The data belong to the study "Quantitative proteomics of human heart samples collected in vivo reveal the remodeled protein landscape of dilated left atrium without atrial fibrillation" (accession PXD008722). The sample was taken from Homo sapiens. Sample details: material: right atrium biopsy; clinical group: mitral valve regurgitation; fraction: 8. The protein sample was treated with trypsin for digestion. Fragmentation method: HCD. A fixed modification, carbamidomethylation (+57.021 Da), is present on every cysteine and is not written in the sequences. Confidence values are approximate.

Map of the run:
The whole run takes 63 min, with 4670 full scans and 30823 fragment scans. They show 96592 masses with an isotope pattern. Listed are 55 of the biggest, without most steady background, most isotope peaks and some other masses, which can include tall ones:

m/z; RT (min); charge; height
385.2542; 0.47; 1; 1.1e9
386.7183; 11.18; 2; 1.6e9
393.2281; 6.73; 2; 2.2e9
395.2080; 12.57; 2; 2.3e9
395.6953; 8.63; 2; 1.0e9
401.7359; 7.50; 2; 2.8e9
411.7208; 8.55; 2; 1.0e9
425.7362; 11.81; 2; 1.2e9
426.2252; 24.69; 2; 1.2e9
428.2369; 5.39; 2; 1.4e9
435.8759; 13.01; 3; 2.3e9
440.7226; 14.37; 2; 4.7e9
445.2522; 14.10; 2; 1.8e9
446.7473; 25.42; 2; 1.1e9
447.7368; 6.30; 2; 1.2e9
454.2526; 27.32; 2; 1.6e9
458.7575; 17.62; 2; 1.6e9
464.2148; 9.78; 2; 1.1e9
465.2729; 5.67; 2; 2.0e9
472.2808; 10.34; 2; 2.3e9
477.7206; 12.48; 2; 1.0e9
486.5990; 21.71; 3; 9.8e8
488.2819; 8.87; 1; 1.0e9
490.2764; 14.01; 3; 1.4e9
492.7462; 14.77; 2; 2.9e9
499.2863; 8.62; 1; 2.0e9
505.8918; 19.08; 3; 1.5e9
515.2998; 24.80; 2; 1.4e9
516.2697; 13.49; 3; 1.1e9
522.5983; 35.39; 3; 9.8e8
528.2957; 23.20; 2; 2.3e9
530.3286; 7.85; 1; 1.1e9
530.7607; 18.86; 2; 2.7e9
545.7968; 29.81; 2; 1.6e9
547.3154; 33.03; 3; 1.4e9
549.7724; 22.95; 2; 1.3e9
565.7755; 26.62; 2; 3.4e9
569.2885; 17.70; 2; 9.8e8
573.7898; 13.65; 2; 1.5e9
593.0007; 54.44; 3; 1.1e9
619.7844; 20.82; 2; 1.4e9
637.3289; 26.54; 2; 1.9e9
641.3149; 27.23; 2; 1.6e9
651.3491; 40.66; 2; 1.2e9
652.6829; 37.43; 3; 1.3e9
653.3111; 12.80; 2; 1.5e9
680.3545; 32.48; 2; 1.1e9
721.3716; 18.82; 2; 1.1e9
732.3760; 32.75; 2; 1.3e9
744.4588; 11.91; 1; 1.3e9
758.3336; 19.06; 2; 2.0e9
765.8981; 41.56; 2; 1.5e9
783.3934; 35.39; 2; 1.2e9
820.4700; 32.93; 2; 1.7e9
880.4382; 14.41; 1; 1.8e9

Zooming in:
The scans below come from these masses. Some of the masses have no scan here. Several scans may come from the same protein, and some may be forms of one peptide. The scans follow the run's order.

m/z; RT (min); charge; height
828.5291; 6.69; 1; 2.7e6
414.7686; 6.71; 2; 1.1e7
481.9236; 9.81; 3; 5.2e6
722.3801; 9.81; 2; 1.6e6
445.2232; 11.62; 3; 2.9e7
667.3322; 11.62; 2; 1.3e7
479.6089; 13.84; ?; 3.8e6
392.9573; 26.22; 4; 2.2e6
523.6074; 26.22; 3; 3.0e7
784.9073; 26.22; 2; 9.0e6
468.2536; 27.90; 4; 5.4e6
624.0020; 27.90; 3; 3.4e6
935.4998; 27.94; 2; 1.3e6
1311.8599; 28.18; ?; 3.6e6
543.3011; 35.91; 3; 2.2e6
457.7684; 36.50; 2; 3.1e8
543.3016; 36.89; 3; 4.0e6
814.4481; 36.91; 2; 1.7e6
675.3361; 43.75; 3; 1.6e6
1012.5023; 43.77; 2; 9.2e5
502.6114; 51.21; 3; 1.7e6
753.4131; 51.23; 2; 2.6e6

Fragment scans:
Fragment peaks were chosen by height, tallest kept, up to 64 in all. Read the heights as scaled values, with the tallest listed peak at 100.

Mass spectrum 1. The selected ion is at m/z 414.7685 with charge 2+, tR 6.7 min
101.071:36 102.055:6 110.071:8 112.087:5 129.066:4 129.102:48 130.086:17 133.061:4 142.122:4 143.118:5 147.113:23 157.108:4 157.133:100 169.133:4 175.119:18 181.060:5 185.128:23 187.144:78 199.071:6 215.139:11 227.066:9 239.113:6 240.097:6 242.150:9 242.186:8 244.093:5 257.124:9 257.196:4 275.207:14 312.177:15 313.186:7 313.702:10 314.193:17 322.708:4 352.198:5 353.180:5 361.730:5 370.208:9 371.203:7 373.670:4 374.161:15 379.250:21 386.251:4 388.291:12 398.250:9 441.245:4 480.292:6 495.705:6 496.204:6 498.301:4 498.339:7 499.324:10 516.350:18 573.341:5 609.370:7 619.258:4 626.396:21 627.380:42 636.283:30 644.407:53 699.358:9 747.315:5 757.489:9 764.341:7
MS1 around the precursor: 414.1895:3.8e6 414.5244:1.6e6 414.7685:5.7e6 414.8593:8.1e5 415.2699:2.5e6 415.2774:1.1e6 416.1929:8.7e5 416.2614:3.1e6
Marked peaks:
* 147.113 = y1 +K
* 275.207 = y2 +K
* 388.291 = y3 +L
* 516.350 = y4 +Q
* 644.407 = y5 +Q
* 322.708 = y5^2
* 757.489 = y6 +L
* 379.250 = y6^2
* 185.128 = b2 +AL
* 313.186 = b3 +Q
* 441.245 = b4 +Q
* 129.102 = y1-18
* 130.086 = y1-17
* 257.196 = y2-18
* 498.339 = y4-18
* 499.324 = y4-17
* 627.380 = y5-17
* 314.193 = y5-17^2
* 157.133 = a2
* 242.150 = internal-LQ
* 242.186 = internal-LK
* 257.124 = internal-QQ
* 370.208 = internal-LQQ
* 498.301 = internal-QQLK
* 101.071 = imm(Q)
Leading candidate: ALQQLKK (99%)
From: Unconventional myosin-XVIIIa (MYO18A, Q92614)

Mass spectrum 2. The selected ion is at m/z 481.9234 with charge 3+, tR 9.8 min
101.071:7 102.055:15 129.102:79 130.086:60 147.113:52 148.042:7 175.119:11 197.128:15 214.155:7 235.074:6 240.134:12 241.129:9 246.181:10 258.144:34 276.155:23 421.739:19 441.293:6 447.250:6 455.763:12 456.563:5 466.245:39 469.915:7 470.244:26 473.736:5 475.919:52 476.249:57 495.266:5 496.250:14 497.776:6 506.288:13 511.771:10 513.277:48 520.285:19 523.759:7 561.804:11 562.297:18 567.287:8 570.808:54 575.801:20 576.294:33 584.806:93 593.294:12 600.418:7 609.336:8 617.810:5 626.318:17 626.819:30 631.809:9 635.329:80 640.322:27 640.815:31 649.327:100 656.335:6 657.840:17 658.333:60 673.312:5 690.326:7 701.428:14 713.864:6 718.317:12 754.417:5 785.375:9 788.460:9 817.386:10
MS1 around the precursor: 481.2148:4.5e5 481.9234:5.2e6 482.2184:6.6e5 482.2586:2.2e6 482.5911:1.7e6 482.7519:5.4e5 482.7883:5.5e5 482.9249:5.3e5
Marked peaks:
* 147.113 = y1 +K
* 276.155 = y2 +E
* 466.245 = y7^2
* 523.759 = y8^2 +D
* 513.277 = b4
* 754.417 = b6 +IQ
* 455.763 = b7^2 +R
* 520.285 = b8^2 +E
* 584.806 = b9^2 +E
* 649.327 = b10^2 +E
* 129.102 = y1-18
* 130.086 = y1-17
* 258.144 = y2-18
* 673.312 = y5-17
* 593.294 = y9-17^2
* 495.266 = b4-18
* 496.250 = b4-17
* 609.336 = b5-17
* 447.250 = b7-17^2
* 511.771 = b8-17^2
* 575.801 = b9-18^2
* 576.294 = b9-17^2
* 640.322 = b10-18^2
* 640.815 = b10-17^2
* 101.071 = a1
* 214.155 = a2
* 475.919 = precursor-18^3
* 476.249 = precursor-17^3
* 102.055 = imm(E)
Leading candidate: QIRDIQREEEK (99%)
From: Charged multivesicular body protein 3 (CHMP3, Q9Y3E7)

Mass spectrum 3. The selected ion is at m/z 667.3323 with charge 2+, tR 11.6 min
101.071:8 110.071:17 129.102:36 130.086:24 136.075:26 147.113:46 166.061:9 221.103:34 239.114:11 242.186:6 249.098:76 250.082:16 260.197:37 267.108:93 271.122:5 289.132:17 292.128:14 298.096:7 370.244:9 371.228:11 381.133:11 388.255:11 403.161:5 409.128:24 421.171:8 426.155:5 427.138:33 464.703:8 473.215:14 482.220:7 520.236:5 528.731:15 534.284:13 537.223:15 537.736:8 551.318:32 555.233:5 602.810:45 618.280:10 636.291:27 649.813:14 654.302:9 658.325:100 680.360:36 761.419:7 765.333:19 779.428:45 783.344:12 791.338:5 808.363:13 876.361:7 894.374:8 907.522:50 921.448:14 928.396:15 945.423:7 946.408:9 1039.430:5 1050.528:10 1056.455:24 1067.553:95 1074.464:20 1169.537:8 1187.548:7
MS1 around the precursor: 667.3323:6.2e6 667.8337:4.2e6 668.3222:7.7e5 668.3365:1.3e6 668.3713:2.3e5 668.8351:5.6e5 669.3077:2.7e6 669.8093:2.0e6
Marked peaks:
* 147.113 = y1 +K
* 260.197 = y2 +I
* 388.255 = y3 +Q
* 551.318 = y4 +Y
* 680.360 = y5 +E
* 779.428 = y6 +V
* 907.522 = y7 +K
* 1067.553 = y8 +C
* 534.284 = y8^2
* 602.810 = y9^2 +H
* 267.108 = b2 +EH
* 427.138 = b3 +C
* 555.233 = b4 +K
* 654.302 = b5 +V
* 783.344 = b6 +E
* 946.408 = b7 +Y
* 1074.464 = b8 +Q
* 537.736 = b8^2
* 1187.548 = b9 +I
* 129.102 = y1-18
* 130.086 = y1-17
* 242.186 = y2-18
* 370.244 = y3-18
* 371.228 = y3-17
* 761.419 = y6-18
* 1050.528 = y8-17
* 249.098 = b2-18
* 409.128 = b3-18
* 537.223 = b4-18
* 636.291 = b5-18
* 765.333 = b6-18
* 928.396 = b7-18
* 464.703 = b7-18^2
* 1056.455 = b8-18
* 528.731 = b8-18^2
* 1169.537 = b9-18
* 239.114 = a2
* 658.325 = precursor-18^2
* 289.132 = internal-CK
* 292.128 = internal-YQ
* 298.096 = internal-HC
* 403.161 = internal-EYQ-18
* 421.171 = internal-EYQ
* 520.236 = internal-VEYQ
* 101.071 = imm(Q)
* 110.071 = imm(H)
* 136.075 = imm(Y)
Leading candidate: EHCKVEYQIK (99%)
From: Carboxymethylenebutenolidase homolog (CMBL, Q96DG6)

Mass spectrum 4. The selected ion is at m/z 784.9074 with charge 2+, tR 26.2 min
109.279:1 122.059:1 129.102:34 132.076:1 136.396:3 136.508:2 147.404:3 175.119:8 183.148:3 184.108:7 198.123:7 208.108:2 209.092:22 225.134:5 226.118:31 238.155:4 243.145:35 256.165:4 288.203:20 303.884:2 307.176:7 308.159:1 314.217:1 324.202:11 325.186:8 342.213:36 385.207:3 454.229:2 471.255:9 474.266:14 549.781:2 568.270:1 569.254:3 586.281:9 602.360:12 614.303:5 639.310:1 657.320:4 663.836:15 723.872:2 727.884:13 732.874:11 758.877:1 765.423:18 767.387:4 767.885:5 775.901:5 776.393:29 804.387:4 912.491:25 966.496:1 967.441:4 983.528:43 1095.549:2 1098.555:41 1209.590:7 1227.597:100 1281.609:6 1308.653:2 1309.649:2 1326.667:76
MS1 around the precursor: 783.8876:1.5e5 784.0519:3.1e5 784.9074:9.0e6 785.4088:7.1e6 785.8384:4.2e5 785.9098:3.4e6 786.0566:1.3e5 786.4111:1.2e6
Marked peaks:
* 175.119 = y1 +R
* 288.203 = y2 +L
* 474.266 = y4 +GE
* 602.360 = y5 +K
* 765.423 = y6 +Y
* 912.491 = y7 +F
* 983.528 = y8 +A
* 1098.555 = y9 +D
* 549.781 = y9^2
* 1227.597 = y10 +E
* 614.303 = y10^2
* 1326.667 = y11 +V
* 663.836 = y11^2
* 727.884 = y12^2 +K
* 243.145 = b2 +NK
* 342.213 = b3 +V
* 471.255 = b4 +E
* 586.281 = b5 +D
* 657.320 = b6 +A
* 804.387 = b7 +F
* 1095.549 = b9 +YK
* 1281.609 = b11 +GE
* 966.496 = y8-17
* 1209.590 = y10-18
* 1308.653 = y11-18
* 1309.649 = y11-17
* 225.134 = b2-18
* 226.118 = b2-17
* 324.202 = b3-18
* 325.186 = b3-17
* 454.229 = b4-17
* 568.270 = b5-18
* 569.254 = b5-17
* 639.310 = b6-18
* 314.217 = a3
* 775.901 = precursor-18^2
* 776.393 = precursor-17^2
Leading candidate: NKVEDAFYKGELR (99%)
From: Mitochondrial transcription rescue factor 1 (MTRES1, Q9P0P8)

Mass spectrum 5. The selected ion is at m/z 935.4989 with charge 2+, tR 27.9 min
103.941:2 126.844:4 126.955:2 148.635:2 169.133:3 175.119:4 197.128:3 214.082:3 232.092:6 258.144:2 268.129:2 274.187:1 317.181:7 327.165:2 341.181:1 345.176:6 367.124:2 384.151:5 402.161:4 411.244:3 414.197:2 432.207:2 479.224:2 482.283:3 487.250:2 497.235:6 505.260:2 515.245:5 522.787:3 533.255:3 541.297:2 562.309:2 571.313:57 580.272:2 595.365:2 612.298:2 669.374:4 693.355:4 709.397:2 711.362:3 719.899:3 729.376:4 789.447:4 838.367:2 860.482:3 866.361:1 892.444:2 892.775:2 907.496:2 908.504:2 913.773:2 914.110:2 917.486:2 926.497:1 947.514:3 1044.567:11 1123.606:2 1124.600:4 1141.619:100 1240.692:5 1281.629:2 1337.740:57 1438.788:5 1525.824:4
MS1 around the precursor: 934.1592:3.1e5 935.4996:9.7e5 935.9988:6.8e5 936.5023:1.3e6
Marked peaks:
* 175.119 = y1 +R
* 274.187 = y2 +V
* 411.244 = y3 +H
* 482.283 = y4 +A
* 595.365 = y5 +L
* 789.447 = y7 +GH
* 860.482 = y8 +A
* 947.514 = y9 +S
* 1044.567 = y10 +P
* 522.787 = y10^2
* 1141.619 = y11 +P
* 571.313 = y11^2
* 1240.692 = y12 +V
* 1337.740 = y13 +P
* 669.374 = y13^2
* 1438.788 = y14 +T
* 719.899 = y14^2
* 1525.824 = y15 +S
* 232.092 = b3 +SSG
* 345.176 = b4 +L
* 432.207 = b5 +S
* 533.255 = b6 +T
* 729.376 = b8 +PV
* 1123.606 = y11-18
* 1124.600 = y11-17
* 562.309 = y11-18^2
* 214.082 = b3-18
* 327.165 = b4-18
* 414.197 = b5-18
* 515.245 = b6-18
* 612.298 = b7-18
* 711.362 = b8-18
* 317.181 = a4
* 505.260 = a6
* 926.497 = precursor-18^2
* 169.133 = internal-PV-28
* 197.128 = internal-PV
* 258.144 = internal-SGL
Leading candidate: SSGLSTPVPPSAGHLAHVR (99%)
From: KN motif and ankyrin repeat domain-containing protein 2 (KANK2, Q63ZY3)

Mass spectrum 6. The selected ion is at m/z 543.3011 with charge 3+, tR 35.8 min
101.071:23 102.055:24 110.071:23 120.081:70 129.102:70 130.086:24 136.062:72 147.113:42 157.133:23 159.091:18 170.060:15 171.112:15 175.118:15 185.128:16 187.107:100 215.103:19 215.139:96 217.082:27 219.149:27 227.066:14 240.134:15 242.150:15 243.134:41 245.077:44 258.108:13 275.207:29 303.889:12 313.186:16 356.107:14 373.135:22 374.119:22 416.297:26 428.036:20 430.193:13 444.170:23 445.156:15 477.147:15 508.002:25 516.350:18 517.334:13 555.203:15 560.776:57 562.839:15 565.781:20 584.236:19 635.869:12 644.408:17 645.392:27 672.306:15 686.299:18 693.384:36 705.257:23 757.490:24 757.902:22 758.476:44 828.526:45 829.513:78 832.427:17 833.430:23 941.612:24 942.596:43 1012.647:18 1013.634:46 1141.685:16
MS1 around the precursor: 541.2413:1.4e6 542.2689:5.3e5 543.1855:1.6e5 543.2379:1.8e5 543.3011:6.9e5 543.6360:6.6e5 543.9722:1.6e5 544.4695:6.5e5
Marked peaks:
* 147.113 = y1 +K
* 275.207 = y2 +K
* 516.350 = y4 +LQ
* 645.392 = y5 +Q[Deamidated]
* 758.476 = y6 +I
* 829.513 = y7 +A
* 942.596 = y8 +L
* 1013.634 = y9 +A
* 1141.685 = y10 +Q
* 635.869 = y11^2 +E
* 693.384 = y12^2 +D
* 757.902 = y13^2 +E
* 243.134 = b2 +IE
* 686.299 = b6
* 129.102 = y1-18
* 130.086 = y1-17
* 562.839 = y10-17^2
* 215.139 = a2
* 313.186 = internal-QAL
* 356.107 = internal-EDE-18
* 373.135 = internal-DEQ
* 374.119 = internal-EDE
* 444.170 = internal-DEQA
* 101.071 = imm(Q)
* 102.055 = imm(E)
Leading candidate: IEDEQALAIQ[Deamidated]LQKK (50%) or IEDEQALAIQLQ[Deamidated]KK (45%)
From: Myosin-4 (MYH4, Q9Y623)

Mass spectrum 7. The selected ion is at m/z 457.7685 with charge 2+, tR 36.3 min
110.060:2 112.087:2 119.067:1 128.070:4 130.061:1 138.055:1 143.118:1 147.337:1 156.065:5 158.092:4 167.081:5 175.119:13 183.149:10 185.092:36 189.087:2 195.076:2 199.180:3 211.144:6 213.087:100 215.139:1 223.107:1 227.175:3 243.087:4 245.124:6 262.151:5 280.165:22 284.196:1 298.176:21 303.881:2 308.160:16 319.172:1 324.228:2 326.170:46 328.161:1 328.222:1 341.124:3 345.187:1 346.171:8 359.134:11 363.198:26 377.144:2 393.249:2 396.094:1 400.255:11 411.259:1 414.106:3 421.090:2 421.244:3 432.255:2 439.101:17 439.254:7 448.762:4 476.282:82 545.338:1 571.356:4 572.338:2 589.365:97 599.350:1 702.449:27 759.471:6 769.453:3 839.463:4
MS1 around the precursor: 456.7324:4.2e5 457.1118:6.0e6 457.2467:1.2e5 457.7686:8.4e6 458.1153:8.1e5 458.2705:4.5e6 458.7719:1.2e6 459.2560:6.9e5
Marked peaks:
* 175.119 = y1 +R
* 476.282 = y4 +TTV
* 589.365 = y5 +I
* 702.449 = y6 +L
* 400.255 = y7^2 +P
* 213.087 = b2 +DP
* 326.170 = b3 +L
* 439.254 = b4 +I
* 158.092 = y1-17
* 571.356 = y5-18
* 572.338 = y5-17
* 195.076 = b2-18
* 308.160 = b3-18
* 421.244 = b4-18
* 185.092 = a2
* 298.176 = a3
* 411.259 = a4
* 448.762 = precursor-18^2
* 183.149 = internal-PL-28
* 199.180 = internal-LI-28
* 211.144 = internal-PL
* 215.139 = internal-IT
* 227.175 = internal-LI
* 324.228 = internal-PLI
* 328.222 = internal-LIT
* 112.087 = imm(R-17)
Leading candidate: DPLITTVR (50%)

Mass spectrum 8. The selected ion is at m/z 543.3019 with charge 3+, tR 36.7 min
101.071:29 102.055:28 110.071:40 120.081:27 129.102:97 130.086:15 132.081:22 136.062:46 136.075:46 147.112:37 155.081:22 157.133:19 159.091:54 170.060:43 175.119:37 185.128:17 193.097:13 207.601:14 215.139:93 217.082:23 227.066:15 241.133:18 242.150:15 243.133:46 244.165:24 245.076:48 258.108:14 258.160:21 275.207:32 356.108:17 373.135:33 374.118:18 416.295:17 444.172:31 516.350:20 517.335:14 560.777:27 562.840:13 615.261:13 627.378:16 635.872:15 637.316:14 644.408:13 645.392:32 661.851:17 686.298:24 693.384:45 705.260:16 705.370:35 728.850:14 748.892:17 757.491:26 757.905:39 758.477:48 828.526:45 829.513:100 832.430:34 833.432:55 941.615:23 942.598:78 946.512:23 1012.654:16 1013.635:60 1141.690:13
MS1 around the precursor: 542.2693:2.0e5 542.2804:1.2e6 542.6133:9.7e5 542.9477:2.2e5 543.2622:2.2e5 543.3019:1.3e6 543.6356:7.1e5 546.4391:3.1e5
Marked peaks:
* 147.112 = y1 +K
* 275.207 = y2 +K
* 516.350 = y4 +LQ
* 645.392 = y5 +Q[Deamidated]
* 758.477 = y6 +I
* 829.513 = y7 +A
* 942.598 = y8 +L
* 1013.635 = y9 +A
* 1141.690 = y10 +Q
* 635.872 = y11^2 +E
* 693.384 = y12^2 +D
* 757.905 = y13^2 +E
* 243.133 = b2 +IE
* 615.261 = b5 +DEQ
* 686.298 = b6 +A
* 129.102 = y1-18
* 130.086 = y1-17
* 562.840 = y10-17^2
* 748.892 = y13-18^2
* 215.139 = a2
* 356.108 = internal-EDE-18
* 373.135 = internal-DEQ
* 374.118 = internal-EDE
* 444.172 = internal-DEQA
* 101.071 = imm(Q)
* 102.055 = imm(E)
Leading candidate: IEDEQALAIQ[Deamidated]LQKK (60%) or IEDEQALAIQLQ[Deamidated]KK (35%)
From: Myosin-4 (MYH4, Q9Y623)

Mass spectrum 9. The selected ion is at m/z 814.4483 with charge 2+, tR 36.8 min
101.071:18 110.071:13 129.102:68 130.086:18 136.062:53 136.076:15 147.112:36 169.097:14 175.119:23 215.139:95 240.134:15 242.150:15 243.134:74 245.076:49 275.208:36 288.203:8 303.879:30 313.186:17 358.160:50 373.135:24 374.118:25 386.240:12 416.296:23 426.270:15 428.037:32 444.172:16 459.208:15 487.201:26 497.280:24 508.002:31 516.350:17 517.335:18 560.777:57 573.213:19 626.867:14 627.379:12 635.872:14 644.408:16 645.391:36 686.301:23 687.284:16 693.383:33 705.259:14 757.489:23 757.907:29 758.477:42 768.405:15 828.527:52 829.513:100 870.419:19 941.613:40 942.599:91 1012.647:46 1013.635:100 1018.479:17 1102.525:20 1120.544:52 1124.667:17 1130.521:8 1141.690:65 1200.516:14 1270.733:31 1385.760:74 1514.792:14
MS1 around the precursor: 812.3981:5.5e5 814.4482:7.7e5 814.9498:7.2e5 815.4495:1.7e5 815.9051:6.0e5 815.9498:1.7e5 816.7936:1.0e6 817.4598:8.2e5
Marked peaks:
* 147.112 = y1 +K
* 275.208 = y2 +K
* 517.335 = y4 +LQ[Deamidated]
* 645.391 = y5 +Q
* 758.477 = y6 +I
* 829.513 = y7 +A
* 942.599 = y8 +L
* 1013.635 = y9 +A
* 1141.690 = y10 +Q
* 1270.733 = y11 +E
* 635.872 = y11^2
* 1385.760 = y12 +D
* 693.383 = y12^2
* 1514.792 = y13 +E
* 757.907 = y13^2
* 243.134 = b2 +IE
* 358.160 = b3 +D
* 487.201 = b4 +E
* 686.301 = b6 +QA
* 870.419 = b8 +LA
* 129.102 = y1-18
* 130.086 = y1-17
* 386.240 = y3-18
* 1124.667 = y10-17
* 626.867 = y11-18^2
* 215.139 = a2
* 459.208 = a4
* 242.150 = internal-IQ
* 245.076 = internal-ED
* 313.186 = internal-QAL
* 373.135 = internal-DEQ
* 374.118 = internal-EDE
* 426.270 = internal-LAIQ
* 444.172 = internal-DEQA
* 101.071 = imm(Q)
Leading candidate: IEDEQALAIQLQ[Deamidated]KK (50%) or IEDEQALAIQ[Deamidated]LQKK (45%)
From: Myosin-4 (MYH4, Q9Y623)

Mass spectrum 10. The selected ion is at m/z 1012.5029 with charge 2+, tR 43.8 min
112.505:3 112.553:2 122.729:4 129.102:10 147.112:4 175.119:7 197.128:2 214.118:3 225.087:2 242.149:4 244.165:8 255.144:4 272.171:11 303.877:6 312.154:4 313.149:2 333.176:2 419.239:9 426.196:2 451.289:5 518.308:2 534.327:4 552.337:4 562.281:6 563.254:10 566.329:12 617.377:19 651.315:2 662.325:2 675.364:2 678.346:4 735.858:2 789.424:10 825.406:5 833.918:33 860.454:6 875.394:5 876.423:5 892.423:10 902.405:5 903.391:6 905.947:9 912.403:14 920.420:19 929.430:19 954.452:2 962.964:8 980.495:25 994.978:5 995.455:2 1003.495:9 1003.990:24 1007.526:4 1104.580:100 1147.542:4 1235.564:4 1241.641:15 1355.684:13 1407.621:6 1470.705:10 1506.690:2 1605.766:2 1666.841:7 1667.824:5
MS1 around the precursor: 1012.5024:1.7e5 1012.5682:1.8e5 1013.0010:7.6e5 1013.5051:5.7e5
Marked peaks:
* 175.119 = y1 +R
* 272.171 = y2 +P
* 419.239 = y3 +F
* 518.308 = y4 +V
* 617.377 = y5 +V
* 789.424 = y7 +GD
* 860.454 = y8 +A
* 1007.526 = y9 +F
* 1104.580 = y10 +P
* 1241.641 = y11 +H
* 1355.684 = y12 +N
* 678.346 = y12^2
* 1470.705 = y13 +D
* 735.858 = y13^2
* 1666.841 = y15 +PV
* 833.918 = y15^2
* 905.947 = y17^2 +GS
* 962.964 = y18^2 +N
* 214.118 = b2 +VN
* 920.420 = b9
* 1407.621 = b14
* 1506.690 = b15 +V
* 1605.766 = b16 +V
* 255.144 = y2-17
* 825.406 = y15-17^2
* 954.452 = y18-17^2
* 651.315 = b7-18
* 902.405 = b9-18
* 903.391 = b9-17
* 892.423 = a9
* 1003.495 = precursor-18^2
* 1003.990 = precursor-17^2
* 197.128 = internal-PV
* 312.154 = internal-PVD
* 426.196 = internal-PVDN
* 563.254 = internal-PVDNH
Leading candidate: VNGSPVDNHPFAGDVVFPR (99%)
From: Neural cell adhesion molecule L1-like protein (CHL1, O00533)

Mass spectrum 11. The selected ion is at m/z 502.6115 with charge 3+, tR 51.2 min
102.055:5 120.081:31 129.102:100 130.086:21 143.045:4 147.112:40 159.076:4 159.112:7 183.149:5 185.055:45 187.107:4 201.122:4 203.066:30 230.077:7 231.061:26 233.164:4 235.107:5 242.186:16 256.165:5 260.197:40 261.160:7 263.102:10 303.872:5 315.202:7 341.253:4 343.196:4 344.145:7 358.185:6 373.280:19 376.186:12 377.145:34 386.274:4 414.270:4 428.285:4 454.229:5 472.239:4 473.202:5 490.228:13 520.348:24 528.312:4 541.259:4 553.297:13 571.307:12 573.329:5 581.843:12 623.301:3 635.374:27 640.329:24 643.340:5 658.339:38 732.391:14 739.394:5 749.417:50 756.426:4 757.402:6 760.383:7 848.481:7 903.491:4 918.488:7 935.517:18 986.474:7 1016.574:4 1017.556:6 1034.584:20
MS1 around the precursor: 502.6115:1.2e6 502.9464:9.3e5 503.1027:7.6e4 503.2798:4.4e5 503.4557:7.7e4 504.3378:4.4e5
Marked peaks:
* 147.112 = y1 +K
* 260.197 = y2 +I
* 373.280 = y3 +I
* 520.348 = y4 +F
* 635.374 = y5 +D
* 749.417 = y6 +N
* 848.481 = y7 +V
* 935.517 = y8 +S
* 1034.584 = y9 +V
* 581.843 = y10^2 +K
* 231.061 = b2 +DD
* 344.145 = b3 +I
* 472.239 = b4 +K
* 571.307 = b5 +V
* 658.339 = b6 +S
* 757.402 = b7 +V
* 986.474 = b9 +ND
* 129.102 = y1-18
* 130.086 = y1-17
* 242.186 = y2-18
* 732.391 = y6-17
* 918.488 = y8-17
* 1016.574 = y9-18
* 1017.556 = y9-17
* 573.329 = y10-17^2
* 454.229 = b4-18
* 553.297 = b5-18
* 640.329 = b6-18
* 739.394 = b7-18
* 203.066 = a2
* 159.112 = internal-VS-28
* 187.107 = internal-VS
* 230.077 = internal-ND
* 233.164 = internal-FI-28
* 235.107 = internal-DF-28
* 261.160 = internal-FI
* 263.102 = internal-DF
* 315.202 = internal-KVS
* 341.253 = internal-IKV
* 376.186 = internal-DFI
* 377.145 = internal-NDF
* 414.270 = internal-KVSV
* 428.285 = internal-IKVS
* 490.228 = internal-NDFI
* 120.081 = imm(F)
Leading candidate: DDIKVSVNDFIIK (99%)
From: Pyruvate dehydrogenase protein X component, mitochondrial (PDHX, O00330)

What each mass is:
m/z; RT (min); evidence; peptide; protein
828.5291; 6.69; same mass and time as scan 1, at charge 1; ALQQLKK; MYO18A
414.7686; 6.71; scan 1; ALQQLKK; MYO18A
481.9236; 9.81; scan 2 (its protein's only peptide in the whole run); QIRDIQREEEK; CHMP3 (rests on one peptide)
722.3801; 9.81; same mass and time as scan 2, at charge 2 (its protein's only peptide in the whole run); QIRDIQREEEK; CHMP3 (rests on one peptide)
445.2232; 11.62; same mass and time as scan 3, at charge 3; EHCKVEYQIK; CMBL
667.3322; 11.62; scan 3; EHCKVEYQIK; CMBL
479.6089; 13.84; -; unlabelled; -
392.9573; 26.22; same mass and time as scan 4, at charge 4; NKVEDAFYKGELR; MTRES1
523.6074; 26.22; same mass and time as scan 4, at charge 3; NKVEDAFYKGELR; MTRES1
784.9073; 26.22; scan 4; NKVEDAFYKGELR; MTRES1
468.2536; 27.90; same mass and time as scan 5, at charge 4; SSGLSTPVPPSAGHLAHVR; KANK2
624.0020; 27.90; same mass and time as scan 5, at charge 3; SSGLSTPVPPSAGHLAHVR; KANK2
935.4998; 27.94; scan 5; SSGLSTPVPPSAGHLAHVR; KANK2
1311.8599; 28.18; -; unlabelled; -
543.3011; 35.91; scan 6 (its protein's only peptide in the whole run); IEDEQALAIQ[Deamidated]LQKK (site uncertain); MYH4 (rests on one peptide)
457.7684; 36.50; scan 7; DPLITTVR (only a guess); -
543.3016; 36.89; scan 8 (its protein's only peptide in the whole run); IEDEQALAIQ[Deamidated]LQKK (site uncertain); MYH4 (rests on one peptide)
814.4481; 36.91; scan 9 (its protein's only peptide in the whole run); IEDEQALAIQLQ[Deamidated]KK (site uncertain); MYH4 (rests on one peptide)
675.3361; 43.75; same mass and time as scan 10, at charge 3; VNGSPVDNHPFAGDVVFPR; CHL1
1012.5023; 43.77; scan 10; VNGSPVDNHPFAGDVVFPR; CHL1
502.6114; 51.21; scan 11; DDIKVSVNDFIIK; PDHX
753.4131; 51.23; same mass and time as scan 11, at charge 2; DDIKVSVNDFIIK; PDHX